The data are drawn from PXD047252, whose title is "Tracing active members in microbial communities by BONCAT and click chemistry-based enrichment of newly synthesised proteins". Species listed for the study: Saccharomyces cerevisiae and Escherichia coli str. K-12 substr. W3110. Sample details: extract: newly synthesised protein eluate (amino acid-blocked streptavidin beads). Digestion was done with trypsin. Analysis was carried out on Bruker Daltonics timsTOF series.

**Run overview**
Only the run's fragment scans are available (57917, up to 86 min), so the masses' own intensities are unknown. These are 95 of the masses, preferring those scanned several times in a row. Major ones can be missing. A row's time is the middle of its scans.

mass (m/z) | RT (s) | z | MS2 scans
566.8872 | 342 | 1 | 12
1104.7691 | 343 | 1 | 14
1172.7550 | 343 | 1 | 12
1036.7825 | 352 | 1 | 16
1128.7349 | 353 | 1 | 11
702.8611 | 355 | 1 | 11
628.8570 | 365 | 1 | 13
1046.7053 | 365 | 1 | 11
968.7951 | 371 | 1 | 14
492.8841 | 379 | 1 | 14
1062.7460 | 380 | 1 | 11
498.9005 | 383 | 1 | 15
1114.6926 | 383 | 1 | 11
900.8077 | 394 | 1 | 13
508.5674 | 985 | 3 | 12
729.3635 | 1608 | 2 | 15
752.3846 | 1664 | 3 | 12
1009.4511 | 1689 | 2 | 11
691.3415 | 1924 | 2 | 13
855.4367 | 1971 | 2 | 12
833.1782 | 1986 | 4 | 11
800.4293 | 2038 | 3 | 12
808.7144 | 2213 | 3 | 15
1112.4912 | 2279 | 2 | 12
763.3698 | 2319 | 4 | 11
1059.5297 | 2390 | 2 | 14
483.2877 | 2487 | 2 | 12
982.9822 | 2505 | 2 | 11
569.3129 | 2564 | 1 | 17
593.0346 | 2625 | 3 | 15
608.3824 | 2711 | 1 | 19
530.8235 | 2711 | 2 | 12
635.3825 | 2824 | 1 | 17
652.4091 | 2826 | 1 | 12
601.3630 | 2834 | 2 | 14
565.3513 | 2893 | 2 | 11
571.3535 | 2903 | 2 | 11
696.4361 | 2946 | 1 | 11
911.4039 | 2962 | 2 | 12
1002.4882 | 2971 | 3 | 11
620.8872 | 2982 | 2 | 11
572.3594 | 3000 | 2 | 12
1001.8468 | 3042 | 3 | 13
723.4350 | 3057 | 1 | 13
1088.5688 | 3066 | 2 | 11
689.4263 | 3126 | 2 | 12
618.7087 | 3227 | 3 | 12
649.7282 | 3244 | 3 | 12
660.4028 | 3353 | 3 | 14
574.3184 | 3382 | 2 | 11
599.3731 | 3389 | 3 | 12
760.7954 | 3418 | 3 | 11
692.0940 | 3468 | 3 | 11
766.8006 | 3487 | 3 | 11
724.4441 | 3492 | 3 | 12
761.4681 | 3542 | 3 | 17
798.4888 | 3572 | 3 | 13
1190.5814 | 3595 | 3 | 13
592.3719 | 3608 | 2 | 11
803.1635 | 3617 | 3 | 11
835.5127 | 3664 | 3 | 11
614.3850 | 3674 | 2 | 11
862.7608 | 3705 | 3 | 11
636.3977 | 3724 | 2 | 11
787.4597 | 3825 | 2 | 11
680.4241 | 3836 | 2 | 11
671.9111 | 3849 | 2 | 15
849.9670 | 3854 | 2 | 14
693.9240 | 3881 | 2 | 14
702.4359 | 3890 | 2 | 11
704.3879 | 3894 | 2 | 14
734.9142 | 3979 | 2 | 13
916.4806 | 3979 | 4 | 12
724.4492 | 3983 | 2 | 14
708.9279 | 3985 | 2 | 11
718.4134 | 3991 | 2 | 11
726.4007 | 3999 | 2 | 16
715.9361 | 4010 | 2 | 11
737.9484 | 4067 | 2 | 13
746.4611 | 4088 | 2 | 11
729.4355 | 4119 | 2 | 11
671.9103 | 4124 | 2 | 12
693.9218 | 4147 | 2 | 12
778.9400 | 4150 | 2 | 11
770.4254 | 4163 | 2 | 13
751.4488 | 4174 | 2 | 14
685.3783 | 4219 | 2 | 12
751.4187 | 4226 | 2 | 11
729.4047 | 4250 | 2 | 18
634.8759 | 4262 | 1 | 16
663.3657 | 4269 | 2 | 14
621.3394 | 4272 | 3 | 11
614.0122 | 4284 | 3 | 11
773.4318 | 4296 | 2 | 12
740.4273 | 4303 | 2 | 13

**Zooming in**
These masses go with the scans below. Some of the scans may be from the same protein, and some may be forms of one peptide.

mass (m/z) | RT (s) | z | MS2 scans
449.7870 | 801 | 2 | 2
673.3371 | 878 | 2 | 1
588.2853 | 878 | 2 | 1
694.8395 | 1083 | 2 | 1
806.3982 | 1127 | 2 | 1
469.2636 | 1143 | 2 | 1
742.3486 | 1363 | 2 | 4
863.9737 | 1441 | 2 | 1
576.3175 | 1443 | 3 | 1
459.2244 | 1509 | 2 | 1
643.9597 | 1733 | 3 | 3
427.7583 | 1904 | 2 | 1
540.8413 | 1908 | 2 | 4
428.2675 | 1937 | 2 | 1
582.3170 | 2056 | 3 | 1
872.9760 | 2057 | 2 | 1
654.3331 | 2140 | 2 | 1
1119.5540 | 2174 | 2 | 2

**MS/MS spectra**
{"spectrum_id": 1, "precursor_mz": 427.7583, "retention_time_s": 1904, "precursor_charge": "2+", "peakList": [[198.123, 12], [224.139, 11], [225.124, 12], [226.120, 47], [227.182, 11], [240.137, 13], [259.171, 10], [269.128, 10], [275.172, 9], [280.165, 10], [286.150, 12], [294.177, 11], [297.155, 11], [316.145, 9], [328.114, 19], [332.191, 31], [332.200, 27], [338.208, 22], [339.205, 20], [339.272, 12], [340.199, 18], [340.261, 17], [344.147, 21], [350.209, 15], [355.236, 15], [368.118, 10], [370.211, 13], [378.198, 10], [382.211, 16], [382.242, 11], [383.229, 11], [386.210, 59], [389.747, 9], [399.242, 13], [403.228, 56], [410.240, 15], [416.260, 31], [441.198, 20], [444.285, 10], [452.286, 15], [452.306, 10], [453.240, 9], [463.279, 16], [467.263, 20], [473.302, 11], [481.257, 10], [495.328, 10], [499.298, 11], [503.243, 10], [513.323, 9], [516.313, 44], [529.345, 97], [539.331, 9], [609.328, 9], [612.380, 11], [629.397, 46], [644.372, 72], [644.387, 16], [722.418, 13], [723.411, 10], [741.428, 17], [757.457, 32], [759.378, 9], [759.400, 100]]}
Sequences that fit: {"PQLLAGQK": "firm, 99%"}
From: Altronate oxidoreductase (uxaB, P0A6L8)
Fragment annotation: a2 at 198.123, b2 at 226.120, y2 at 275.172, y3 at 332.191, b3 at 339.205, int QLL at 355.236, y4-NH3 at 386.210, y4 at 403.228, b4 at 452.286, y5 at 516.313, y6-NH3 at 612.380, y6 at 629.397, y7 at 757.457

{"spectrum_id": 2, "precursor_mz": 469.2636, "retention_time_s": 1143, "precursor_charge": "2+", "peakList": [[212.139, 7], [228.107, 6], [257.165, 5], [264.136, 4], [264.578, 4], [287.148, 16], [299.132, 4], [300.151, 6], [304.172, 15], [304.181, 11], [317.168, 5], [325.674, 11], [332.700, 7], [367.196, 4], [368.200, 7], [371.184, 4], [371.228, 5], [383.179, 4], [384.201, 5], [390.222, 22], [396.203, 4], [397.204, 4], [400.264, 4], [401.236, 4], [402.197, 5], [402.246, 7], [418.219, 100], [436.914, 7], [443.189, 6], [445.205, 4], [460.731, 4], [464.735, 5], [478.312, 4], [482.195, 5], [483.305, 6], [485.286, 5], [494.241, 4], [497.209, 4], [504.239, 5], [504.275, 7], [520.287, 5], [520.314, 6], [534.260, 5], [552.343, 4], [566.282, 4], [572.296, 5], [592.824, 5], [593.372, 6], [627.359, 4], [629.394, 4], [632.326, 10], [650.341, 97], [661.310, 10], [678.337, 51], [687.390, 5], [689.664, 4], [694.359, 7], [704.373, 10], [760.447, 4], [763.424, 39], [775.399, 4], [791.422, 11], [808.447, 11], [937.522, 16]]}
Sequences that fit: {"FRNPYIK": "fair, 65%", "something unlisted": "speculative, 35%"}
From: Altronate oxidoreductase (uxaB, P0A6L8), if the peptide is right
Fragment annotation: b2-NH3 at 287.148, a3 at 390.222, b3 at 418.219, y4 at 520.314, a5 at 650.341, b5-NH3 at 661.310, b5 at 678.337, a6 at 763.424, b6 at 791.422, p at 937.522

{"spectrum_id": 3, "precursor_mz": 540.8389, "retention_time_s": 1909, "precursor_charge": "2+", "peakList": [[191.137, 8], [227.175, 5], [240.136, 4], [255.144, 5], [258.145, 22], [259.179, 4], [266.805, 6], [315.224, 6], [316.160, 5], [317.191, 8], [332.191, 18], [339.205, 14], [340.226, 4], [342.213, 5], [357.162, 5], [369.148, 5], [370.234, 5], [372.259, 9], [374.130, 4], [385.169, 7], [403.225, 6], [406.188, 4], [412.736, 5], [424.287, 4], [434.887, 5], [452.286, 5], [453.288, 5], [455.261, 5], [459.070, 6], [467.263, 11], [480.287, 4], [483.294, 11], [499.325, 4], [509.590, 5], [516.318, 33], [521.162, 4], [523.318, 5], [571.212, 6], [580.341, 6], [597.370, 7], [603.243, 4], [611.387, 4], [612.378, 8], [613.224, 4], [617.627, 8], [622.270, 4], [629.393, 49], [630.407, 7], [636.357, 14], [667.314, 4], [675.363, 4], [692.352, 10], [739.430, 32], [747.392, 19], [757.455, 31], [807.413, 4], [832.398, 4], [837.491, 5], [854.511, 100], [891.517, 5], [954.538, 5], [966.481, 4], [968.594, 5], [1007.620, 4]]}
Against scan 1, this peptide measures about 226.16 Da heavier. Recurring here: scan 1's y3, y4, y5, y6 and y7. Moved by the same mass: that scan's b2 to 452.286 (b4 here).
Sequences that fit: {"ILPQLLAGQK": "firm, 99%"}
From: Altronate oxidoreductase (uxaB, P0A6L8)
Fragment annotation: b2 at 227.175, y2-NH3 at 258.145, y3 at 332.191, int LPQ at 339.205, y4 at 403.225, b4 at 452.286, y5 at 516.318, int PQLLAG at 580.341, y6-NH3 at 612.378, y6 at 629.393, y7 at 757.455, y8-NH3 at 837.491, y8 at 854.511

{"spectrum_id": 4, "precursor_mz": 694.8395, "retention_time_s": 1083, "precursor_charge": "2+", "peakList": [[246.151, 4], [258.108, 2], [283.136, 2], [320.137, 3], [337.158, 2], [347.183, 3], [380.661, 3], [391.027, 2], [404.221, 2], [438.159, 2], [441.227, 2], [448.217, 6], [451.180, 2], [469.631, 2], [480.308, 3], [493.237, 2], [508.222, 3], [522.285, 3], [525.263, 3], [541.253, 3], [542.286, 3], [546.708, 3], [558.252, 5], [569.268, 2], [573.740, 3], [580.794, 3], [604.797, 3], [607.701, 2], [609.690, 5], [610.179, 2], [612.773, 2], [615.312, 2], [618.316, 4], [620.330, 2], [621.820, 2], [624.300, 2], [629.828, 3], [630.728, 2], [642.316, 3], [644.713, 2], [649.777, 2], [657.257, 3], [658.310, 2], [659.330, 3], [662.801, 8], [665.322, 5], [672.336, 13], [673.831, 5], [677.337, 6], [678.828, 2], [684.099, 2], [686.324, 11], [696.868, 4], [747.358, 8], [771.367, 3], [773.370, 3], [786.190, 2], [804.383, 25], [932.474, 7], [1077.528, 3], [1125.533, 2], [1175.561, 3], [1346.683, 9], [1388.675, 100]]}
Sequences that fit: {"(carb)-GLNEKGEAVSDAR": "good, 85%", "something unlisted": "speculative, 15%"}
From: Altronate oxidoreductase (uxaB, P0A6L8)
Fragment annotation: int GEA at 258.108, y4 at 448.217, y6 at 618.316, b6-H2O at 624.300, b6 at 642.316, p-NH3++ at 686.324, y7 at 747.358, b7 at 771.367, y8 at 804.383, y9 at 932.474, y11 at 1175.561, p at 1388.675

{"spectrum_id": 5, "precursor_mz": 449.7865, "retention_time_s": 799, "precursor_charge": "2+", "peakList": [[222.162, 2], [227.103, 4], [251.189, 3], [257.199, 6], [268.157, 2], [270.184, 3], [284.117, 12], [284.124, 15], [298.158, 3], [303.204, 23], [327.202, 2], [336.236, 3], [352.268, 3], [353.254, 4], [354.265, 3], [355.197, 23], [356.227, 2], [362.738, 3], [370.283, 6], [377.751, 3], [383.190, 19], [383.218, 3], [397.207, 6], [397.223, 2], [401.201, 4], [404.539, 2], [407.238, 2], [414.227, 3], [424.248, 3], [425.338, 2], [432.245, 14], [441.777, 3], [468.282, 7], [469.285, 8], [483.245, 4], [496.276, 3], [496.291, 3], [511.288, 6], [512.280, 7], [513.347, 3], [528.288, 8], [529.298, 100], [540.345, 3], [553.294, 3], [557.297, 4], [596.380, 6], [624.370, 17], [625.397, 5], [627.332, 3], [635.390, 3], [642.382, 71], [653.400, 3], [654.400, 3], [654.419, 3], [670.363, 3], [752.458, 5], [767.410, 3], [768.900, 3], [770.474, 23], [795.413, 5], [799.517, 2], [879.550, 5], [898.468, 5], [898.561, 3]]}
Sequences that fit: {"KKLPEGVK": "firm, 99%"}
From: Thiol:disulfide interchange protein DsbA (dsbA, P0AEG5)
Fragment annotation: int PE at 227.103, b2 at 257.199, int PEG at 284.124, y3 at 303.204, b6++ at 327.202, b3-H2O at 352.268, b3-NH3 at 353.254, b3 at 370.283, int PEGV at 383.190, int LPEG at 397.207, y4-H2O at 414.227, y4 at 432.245, int KLPE at 468.282, y5-H2O at 511.288, y5-NH3 at 512.280, y5 at 529.298, b5 at 596.380, y6-H2O at 624.370, b6-H2O at 635.390, y6 at 642.382, b6 at 653.400, b7 at 752.458, y7 at 770.474

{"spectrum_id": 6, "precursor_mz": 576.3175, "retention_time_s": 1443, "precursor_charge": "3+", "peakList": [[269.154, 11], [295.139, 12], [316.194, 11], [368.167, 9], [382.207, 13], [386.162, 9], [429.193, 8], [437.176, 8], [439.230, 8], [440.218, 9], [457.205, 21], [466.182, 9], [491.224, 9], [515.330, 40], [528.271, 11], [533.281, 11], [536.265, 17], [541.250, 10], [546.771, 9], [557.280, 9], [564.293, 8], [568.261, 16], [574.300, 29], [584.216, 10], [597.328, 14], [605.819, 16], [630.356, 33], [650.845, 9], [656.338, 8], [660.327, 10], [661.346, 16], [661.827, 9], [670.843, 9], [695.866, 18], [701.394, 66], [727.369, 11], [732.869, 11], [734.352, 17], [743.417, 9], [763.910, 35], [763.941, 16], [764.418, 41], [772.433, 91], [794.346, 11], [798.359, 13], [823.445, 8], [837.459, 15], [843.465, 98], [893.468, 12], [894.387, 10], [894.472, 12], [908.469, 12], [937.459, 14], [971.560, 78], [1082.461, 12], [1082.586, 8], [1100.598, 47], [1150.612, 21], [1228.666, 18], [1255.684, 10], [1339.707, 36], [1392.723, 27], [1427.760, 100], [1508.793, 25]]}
Sequences that fit: {"SLVAQQEKAAADVQLR": "firm, 99%"}
From: Thiol:disulfide interchange protein DsbA (dsbA, P0AEG5)
Fragment annotation: int AQQE at 457.205, y4 at 515.330, y5 at 630.356, b13++ at 656.338, y6 at 701.394, y14++ at 763.910, y14++ M+1 at 764.418, y7 at 772.433, y8 at 843.465, y9 at 971.560, y10-H2O at 1082.586, y10 at 1100.598, y11 at 1228.666, y12-NH3 at 1339.707, y13 at 1427.760, y14-H2O at 1508.793

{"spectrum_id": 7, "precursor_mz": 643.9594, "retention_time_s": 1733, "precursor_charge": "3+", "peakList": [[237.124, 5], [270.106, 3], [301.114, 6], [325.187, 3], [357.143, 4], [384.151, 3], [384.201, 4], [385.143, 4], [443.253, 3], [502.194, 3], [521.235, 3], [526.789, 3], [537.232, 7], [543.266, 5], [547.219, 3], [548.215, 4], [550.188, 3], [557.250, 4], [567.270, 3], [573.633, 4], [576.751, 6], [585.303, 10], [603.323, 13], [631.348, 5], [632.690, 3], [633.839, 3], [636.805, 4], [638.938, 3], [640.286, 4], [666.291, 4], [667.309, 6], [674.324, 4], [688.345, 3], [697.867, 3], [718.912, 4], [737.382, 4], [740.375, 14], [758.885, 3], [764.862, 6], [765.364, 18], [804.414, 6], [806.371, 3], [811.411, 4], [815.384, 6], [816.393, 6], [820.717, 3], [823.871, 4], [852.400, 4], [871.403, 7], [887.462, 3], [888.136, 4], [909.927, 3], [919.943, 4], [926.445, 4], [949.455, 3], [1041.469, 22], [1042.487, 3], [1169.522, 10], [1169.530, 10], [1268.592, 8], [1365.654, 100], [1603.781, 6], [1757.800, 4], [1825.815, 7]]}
Sequences that fit: {"NGETYPVQDDAHWLER": "firm, 99%"}
From: Altronate oxidoreductase (uxaB, P0A6L8)
Fragment annotation: b3 at 301.114, int PVQ at 325.187, b4-H2O at 384.151, y8++ at 521.235, b5-H2O at 547.219, y9-NH3++ at 576.751, y4-H2O at 585.303, y4 at 603.323, y11-H2O++ at 674.324, y5 at 740.375, y12++ at 764.862, y13-H2O++ at 806.371, y6 at 811.411, y13++ at 815.384, b8-H2O at 871.403, y7 at 926.445, y8 at 1041.469, y9 at 1169.530, y10 at 1268.592, y11 at 1365.654

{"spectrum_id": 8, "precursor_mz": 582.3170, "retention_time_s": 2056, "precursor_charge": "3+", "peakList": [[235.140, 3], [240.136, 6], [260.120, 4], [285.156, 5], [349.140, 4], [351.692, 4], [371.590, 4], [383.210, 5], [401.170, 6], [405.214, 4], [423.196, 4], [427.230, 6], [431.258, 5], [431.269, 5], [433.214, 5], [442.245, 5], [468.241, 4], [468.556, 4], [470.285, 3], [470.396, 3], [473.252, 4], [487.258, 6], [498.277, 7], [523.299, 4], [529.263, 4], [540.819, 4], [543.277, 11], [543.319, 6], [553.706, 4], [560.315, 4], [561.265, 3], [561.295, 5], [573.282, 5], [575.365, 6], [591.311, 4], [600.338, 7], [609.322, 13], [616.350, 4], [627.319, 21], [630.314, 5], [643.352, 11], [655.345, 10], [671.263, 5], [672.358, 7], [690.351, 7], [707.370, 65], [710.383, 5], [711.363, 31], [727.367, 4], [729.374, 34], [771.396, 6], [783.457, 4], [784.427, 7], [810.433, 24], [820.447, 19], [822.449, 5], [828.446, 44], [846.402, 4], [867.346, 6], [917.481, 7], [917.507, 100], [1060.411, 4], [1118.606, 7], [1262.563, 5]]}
Sequences that fit: {"GVEDKVTVPLFEGVQK": "firm, 99%"}
From: Thiol:disulfide interchange protein DsbA (dsbA, P0AEG5)
Fragment annotation: int GVQ at 285.156, b4 at 401.170, y4 at 431.258, b5 at 529.263, y5-NH3 at 543.277, y5 at 560.315, y11-NH3++ at 600.338, y6-NH3 at 690.351, y6 at 707.370, b7-H2O at 711.363, b7 at 729.374, b8-H2O at 810.433, y7 at 820.447, b8 at 828.446, y8 at 917.507

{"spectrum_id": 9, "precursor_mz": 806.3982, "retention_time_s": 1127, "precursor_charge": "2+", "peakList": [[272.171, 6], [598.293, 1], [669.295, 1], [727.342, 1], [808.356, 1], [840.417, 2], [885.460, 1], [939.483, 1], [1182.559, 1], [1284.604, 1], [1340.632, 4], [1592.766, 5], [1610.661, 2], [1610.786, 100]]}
Sequences that fit: {"KAQTDEVLENPDPR": "good, 90%"}
From: N5-carboxyaminoimidazole ribonucleotide mutase (purE, P0AG19)
Fragment annotation: y2 at 272.171, y5 at 598.293, y6 at 727.342, y7 at 840.417, b8 at 885.460, y8 at 939.483, y11 at 1284.604, b12 at 1340.632

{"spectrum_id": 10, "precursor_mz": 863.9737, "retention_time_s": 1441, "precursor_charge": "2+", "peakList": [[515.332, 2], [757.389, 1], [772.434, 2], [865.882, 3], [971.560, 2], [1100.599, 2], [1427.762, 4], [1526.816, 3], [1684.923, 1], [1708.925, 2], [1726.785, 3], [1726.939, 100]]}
The same neutral mass as scan 6, at another charge and at about the same time. Shared peaks include that scan's y4, y7, y9, y10 and y13.
Sequences that fit: {"SLVAQQEKAAADVQLR": "good, 90%"}
From: Thiol:disulfide interchange protein DsbA (dsbA, P0AEG5)
Fragment annotation: y4 at 515.332, y7 at 772.434, y9 at 971.560, y10 at 1100.599, y13 at 1427.762, y14 at 1526.816, p at 1726.939

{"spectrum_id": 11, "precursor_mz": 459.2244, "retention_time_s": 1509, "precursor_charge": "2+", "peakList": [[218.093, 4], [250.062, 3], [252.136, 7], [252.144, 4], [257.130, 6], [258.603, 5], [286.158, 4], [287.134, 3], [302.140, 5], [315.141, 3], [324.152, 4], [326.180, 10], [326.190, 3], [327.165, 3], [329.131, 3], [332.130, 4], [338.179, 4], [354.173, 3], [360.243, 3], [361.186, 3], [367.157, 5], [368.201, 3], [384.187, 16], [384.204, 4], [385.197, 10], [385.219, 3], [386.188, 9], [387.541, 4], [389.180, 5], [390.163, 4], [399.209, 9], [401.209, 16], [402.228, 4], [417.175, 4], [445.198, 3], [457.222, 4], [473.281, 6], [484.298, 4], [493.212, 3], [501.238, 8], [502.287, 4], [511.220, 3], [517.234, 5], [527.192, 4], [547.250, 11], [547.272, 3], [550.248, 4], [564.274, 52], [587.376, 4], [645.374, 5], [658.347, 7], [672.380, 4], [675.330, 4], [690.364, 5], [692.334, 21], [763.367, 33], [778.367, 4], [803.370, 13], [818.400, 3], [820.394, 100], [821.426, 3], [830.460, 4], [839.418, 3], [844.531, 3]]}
Sequences that fit: {"PGAQYPER": "firm, 99%"}
From: Altronate oxidoreductase (uxaB, P0A6L8)
Fragment annotation: y2-NH3 at 287.134, a4 at 326.180, b4 at 354.173, y3-NH3 at 384.187, int QYP at 389.180, int YPE at 390.163, y3 at 401.209, b5 at 517.234, y4-NH3 at 547.250, y4 at 564.274, y5 at 692.334, y6 at 763.367, y7-NH3 at 803.370, y7 at 820.394

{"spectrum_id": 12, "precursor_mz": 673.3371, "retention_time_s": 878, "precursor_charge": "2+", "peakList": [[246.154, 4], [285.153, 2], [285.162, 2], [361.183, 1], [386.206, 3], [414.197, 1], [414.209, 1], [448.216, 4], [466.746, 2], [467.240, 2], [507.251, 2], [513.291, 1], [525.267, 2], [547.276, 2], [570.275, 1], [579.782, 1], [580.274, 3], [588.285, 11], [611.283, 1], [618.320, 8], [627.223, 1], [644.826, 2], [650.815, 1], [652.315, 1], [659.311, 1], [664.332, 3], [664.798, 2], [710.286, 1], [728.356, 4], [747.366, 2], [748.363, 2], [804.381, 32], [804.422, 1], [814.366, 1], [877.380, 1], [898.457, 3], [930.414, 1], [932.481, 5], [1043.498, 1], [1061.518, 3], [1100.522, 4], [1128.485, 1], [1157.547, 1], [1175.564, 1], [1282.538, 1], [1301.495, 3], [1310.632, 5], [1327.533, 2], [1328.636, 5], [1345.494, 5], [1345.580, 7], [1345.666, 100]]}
Relative to scan 4, the neutral mass is about 43.00 Da lighter. Shared peaks include scan 4's y4, y6, y7, y8, y9 and y11. Shifted by that mass: that scan's b7 to 728.356.
Sequences that fit: {"GLNEKGEAVSDAR": "firm, 99%"}
From: Altronate oxidoreductase (uxaB, P0A6L8)
Fragment annotation: y2 at 246.154, b3 at 285.153, y3 at 361.183, b4 at 414.197, y4 at 448.216, y9++ at 466.746, b5-NH3 at 525.267, y5 at 547.276, y11-NH3++ at 579.782, y11++ at 588.285, y6 at 618.320, y12++ at 644.826, p-H2O++ at 664.332, b7 at 728.356, y7 at 747.366, y8 at 804.381, b9 at 898.457, y9 at 932.481, y10-H2O at 1043.498, y10 at 1061.518, b11 at 1100.522, y11-H2O at 1157.547, y11 at 1175.564, p at 1345.666

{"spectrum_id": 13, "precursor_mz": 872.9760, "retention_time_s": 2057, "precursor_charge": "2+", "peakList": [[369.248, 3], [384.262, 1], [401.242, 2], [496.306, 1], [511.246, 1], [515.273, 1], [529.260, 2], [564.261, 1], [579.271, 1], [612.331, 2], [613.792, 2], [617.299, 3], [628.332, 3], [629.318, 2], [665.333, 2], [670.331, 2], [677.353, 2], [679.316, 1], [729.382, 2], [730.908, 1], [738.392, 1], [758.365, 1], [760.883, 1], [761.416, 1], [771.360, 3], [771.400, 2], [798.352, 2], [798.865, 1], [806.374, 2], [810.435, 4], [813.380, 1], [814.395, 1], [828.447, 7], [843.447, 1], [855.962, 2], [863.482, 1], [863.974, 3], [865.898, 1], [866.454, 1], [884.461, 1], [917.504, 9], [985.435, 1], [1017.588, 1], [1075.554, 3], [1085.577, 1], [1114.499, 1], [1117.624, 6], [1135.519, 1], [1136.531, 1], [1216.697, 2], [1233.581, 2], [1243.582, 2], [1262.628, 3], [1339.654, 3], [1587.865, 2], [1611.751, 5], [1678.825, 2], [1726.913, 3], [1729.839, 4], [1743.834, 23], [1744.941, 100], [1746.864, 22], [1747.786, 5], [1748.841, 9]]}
The same neutral mass as scan 8, at another charge and at about the same time. Shared peaks include scan 8's b5, b7, b8 and y8.
Sequences that fit: {"GVEDKVTVPLFEGVQK": "fair, 70%", "something unlisted": "speculative, 30%"}
From: Thiol:disulfide interchange protein DsbA (dsbA, P0AEG5), if the peptide is right
Fragment annotation: b5-H2O at 511.246, b5 at 529.260, b6 at 628.332, b13-H2O++ at 677.353, b7 at 729.382, b8-H2O at 810.435, b8 at 828.447, p-H2O++ at 863.974, y8 at 917.504, y10 at 1117.624, y11 at 1216.697, p at 1744.941

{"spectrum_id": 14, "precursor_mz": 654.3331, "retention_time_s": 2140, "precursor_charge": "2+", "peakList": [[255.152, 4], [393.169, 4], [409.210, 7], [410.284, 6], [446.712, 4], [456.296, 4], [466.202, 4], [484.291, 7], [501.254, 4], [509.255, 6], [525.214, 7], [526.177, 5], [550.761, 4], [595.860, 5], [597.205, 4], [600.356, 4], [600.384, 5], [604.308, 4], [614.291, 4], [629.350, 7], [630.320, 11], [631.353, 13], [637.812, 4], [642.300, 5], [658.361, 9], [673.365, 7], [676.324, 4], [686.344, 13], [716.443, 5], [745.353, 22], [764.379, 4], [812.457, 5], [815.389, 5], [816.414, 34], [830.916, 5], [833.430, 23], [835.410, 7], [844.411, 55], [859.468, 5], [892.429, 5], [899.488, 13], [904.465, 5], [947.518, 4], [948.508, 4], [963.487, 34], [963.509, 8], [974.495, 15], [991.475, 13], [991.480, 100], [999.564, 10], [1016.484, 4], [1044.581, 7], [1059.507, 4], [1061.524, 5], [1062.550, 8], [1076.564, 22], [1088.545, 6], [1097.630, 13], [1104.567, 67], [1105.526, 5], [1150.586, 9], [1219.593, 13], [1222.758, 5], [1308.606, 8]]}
Sequences that fit: {"SASDIRDVFINA": "firm, 99%"}
From: Thiol:disulfide interchange protein DsbA (dsbA, P0AEG5)
Fragment annotation: y7-NH3++ at 409.210, b6 at 630.320, b7 at 745.353, a8 at 816.414, b8 at 844.411, y8 at 947.518, a9 at 963.487, b9 at 991.480, y9 at 1062.550, a10 at 1076.564, b10 at 1104.567

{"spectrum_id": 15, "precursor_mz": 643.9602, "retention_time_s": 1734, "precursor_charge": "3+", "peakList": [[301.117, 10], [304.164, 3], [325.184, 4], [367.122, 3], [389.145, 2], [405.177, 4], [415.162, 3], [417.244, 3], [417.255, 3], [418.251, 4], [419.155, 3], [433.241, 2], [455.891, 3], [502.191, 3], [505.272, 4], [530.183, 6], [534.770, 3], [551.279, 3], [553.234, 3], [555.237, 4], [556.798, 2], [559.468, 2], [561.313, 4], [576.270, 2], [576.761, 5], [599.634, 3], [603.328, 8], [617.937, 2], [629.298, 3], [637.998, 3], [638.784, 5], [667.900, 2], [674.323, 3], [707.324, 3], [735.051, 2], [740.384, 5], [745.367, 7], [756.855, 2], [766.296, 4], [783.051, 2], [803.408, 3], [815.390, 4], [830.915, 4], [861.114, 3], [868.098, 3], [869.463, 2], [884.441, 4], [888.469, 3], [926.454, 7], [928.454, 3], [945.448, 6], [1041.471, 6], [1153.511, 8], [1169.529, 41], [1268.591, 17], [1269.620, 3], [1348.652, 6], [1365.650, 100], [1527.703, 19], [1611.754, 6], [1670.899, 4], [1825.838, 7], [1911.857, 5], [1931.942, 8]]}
Same precursor as scan 7 and at about the same time. Recurring here: that scan's y4, y5, y7, y8, y9, y10, y11 and y13++.
Sequences that fit: {"NGETYPVQDDAHWLER": "firm, 99%"}
From: Altronate oxidoreductase (uxaB, P0A6L8)
Fragment annotation: b3 at 301.117, y2 at 304.164, int PVQ at 325.184, y3 at 417.244, int PVQDD at 555.237, y9-H2O++ at 576.270, y9-NH3++ at 576.761, y4 at 603.328, y11-H2O++ at 674.323, y5 at 740.384, y13++ at 815.390, y7 at 926.454, y8 at 1041.471, y9 at 1169.529, y10 at 1268.591, y11-NH3 at 1348.652, y11 at 1365.650, y13-H2O at 1611.754

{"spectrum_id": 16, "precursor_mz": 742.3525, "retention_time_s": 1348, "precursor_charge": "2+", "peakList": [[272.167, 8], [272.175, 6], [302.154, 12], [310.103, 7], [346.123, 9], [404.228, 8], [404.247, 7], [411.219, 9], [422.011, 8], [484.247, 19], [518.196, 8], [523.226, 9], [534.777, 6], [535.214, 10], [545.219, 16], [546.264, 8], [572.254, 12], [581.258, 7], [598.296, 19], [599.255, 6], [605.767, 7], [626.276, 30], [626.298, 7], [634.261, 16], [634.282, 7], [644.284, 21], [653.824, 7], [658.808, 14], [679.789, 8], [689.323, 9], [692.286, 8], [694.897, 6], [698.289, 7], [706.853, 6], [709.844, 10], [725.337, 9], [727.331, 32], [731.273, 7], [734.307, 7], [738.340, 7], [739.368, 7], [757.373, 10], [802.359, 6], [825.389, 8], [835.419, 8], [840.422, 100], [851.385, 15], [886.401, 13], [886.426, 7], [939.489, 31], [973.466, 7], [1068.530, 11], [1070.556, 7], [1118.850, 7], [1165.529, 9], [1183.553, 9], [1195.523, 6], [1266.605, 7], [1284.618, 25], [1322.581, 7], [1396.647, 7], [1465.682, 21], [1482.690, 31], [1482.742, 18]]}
Against scan 9, this peptide measures about 128.09 Da lighter. Recurring here: scan 9's y2, y5, y6, y7, y8 and y11. Shifted by that mass: that scan's b8 to 757.373 (b7 here).
Sequences that fit: {"AQTDEVLENPDPR": "firm, 99%"}
From: N5-carboxyaminoimidazole ribonucleotide mutase (purE, P0AG19)
Fragment annotation: y2 at 272.175, int TDE at 346.123, y4 at 484.247, y9++ at 534.777, b5 at 545.219, y5-NH3 at 581.258, y5 at 598.296, b6-H2O at 626.276, y11-NH3++ at 634.282, b6 at 644.284, y6 at 727.331, b7-H2O at 739.368, b7 at 757.373, y7 at 840.422, b8 at 886.426, y8 at 939.489, y9 at 1068.530, y10-H2O at 1165.529, y10 at 1183.553, b11-NH3 at 1195.523, y11-H2O at 1266.605, y11 at 1284.618

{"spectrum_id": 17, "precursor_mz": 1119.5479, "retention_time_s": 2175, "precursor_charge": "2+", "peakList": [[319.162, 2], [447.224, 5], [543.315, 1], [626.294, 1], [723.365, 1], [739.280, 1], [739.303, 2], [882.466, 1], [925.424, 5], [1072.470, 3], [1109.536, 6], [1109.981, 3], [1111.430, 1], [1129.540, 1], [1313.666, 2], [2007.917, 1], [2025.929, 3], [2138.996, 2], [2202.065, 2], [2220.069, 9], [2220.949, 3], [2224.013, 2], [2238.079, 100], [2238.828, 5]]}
Sequences that fit: {"VIGTATSENGAQAISDYLGAN(deam)GK": "good, 85%", "something unlisted": "speculative, 15%"}
From: 3-oxoacyl-[acyl-carrier-protein] reductase FabG (fabG, P0AEK2)
Fragment annotation: y3 at 319.162, y5 at 447.224, b6 at 543.315, y7 at 723.365, y9 at 925.424, y11 at 1109.536, b12 at 1129.540, b14 at 1313.666, y21-H2O at 2007.917, y21 at 2025.929, y22 at 2138.996, p at 2238.079

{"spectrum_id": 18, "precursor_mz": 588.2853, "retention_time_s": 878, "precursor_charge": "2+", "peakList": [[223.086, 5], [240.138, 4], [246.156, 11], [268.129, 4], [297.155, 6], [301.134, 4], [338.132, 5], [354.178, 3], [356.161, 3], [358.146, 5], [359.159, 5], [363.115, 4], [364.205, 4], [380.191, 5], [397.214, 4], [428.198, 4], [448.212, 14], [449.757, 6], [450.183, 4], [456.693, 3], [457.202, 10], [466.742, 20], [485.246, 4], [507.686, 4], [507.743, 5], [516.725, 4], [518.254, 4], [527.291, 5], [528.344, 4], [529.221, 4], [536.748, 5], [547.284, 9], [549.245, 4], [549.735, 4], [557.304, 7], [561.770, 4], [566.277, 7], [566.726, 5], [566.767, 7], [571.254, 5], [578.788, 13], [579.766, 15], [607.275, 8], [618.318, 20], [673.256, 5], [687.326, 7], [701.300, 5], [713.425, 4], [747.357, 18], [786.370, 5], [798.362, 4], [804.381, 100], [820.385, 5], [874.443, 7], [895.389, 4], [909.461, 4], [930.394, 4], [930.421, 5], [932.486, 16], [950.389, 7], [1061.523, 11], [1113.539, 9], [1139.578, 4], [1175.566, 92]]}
Compared with scan 12, this peptide measures about 170.10 Da lighter. The peaks in common include that scan's y4, y5, y6, y7, y8, y9, y9++ and y10. Shifted by that mass: that scan's b11 to 930.421 (b9 here).
Sequences that fit: {"NEKGEAVSDAR": "firm, 99%"}
From: Altronate oxidoreductase (uxaB, P0A6L8)
Fragment annotation: y2 at 246.156, b3-H2O at 354.178, y4 at 448.212, b9-NH3++ at 457.202, y9++ at 466.742, y5 at 547.284, p-NH3++ at 579.766, y6 at 618.318, y7 at 747.357, y8-H2O at 786.370, b8-NH3 at 798.362, y8 at 804.381, b9 at 930.421, y9 at 932.486, y10 at 1061.523, p at 1175.566

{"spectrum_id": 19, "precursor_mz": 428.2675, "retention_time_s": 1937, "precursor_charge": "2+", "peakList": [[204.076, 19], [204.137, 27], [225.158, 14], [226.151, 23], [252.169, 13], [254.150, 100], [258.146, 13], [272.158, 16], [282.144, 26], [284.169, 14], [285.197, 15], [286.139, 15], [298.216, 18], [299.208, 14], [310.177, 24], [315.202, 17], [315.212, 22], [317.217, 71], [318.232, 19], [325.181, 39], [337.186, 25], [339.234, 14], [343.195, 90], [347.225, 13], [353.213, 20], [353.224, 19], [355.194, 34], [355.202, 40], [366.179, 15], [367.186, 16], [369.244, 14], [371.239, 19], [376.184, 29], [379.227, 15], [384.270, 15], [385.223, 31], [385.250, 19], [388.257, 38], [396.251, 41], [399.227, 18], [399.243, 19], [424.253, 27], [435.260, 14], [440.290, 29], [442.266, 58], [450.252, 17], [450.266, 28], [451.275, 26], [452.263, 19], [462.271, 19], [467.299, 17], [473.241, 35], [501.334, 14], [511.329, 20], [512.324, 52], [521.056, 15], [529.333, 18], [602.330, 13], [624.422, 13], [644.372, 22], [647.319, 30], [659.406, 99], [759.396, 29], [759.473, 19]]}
Sequences that fit: {"PVGTLAIGK": "firm, 99%"}
From: N5-carboxyaminoimidazole ribonucleotide mutase (purE, P0AG19)
Fragment annotation: y2 at 204.137, a3 at 226.151, b3 at 254.150, int VGT at 258.146, int GTL at 272.158, y3-H2O at 299.208, y3 at 317.217, b4-H2O at 337.186, int GTLA at 343.195, b4 at 355.194, y4 at 388.257, b5-H2O at 450.266, y5 at 501.334, y7 at 659.406

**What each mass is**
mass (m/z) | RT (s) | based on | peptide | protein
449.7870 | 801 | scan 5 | KKLPEGVK | dsbA
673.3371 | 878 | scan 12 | GLNEKGEAVSDAR | uxaB
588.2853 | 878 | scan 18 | NEKGEAVSDAR | uxaB
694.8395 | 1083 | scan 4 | (carb)-GLNEKGEAVSDAR | uxaB
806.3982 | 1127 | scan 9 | KAQTDEVLENPDPR | purE
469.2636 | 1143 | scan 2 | FRNPYIK (uncertain) | uxaB, if the peptide is right
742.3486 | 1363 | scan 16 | AQTDEVLENPDPR | purE
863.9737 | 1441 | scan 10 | SLVAQQEKAAADVQLR | dsbA
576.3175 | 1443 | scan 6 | SLVAQQEKAAADVQLR | dsbA
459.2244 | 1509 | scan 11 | PGAQYPER | uxaB
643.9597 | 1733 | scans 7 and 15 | NGETYPVQDDAHWLER | uxaB
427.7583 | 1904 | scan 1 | PQLLAGQK | uxaB
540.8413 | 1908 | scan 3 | ILPQLLAGQK | uxaB
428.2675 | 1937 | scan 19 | PVGTLAIGK | purE
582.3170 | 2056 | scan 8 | GVEDKVTVPLFEGVQK | dsbA
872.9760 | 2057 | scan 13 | GVEDKVTVPLFEGVQK (uncertain) | dsbA, if the peptide is right
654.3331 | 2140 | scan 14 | SASDIRDVFINA | dsbA
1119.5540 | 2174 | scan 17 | VIGTATSENGAQAISDYLGAN(deam)GK | fabG

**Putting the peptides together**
- Scans 1, 3, 4, 7, 11, 12, 15 and 18: 6 peptides of Altronate oxidoreductase (uxaB, P0A6L8). These scans cover residues 10-17, 75-87, 371-380 and 405-420 of its 483 residues. Scan 2 may belong here too.
- Scans 5, 6, 8, 10 and 14: 4 peptides of Thiol:disulfide interchange protein DsbA (dsbA, P0AEG5). These scans cover residues 67-74, 102-117, 123-134 and 152-167 of its 208 residues. Scan 13 may belong here too.
- Scans 9, 16 and 19: 3 peptides of N5-carboxyaminoimidazole ribonucleotide mutase (purE, P0AG19). These scans cover residues 115-123 and 153-166 of its 169 residues.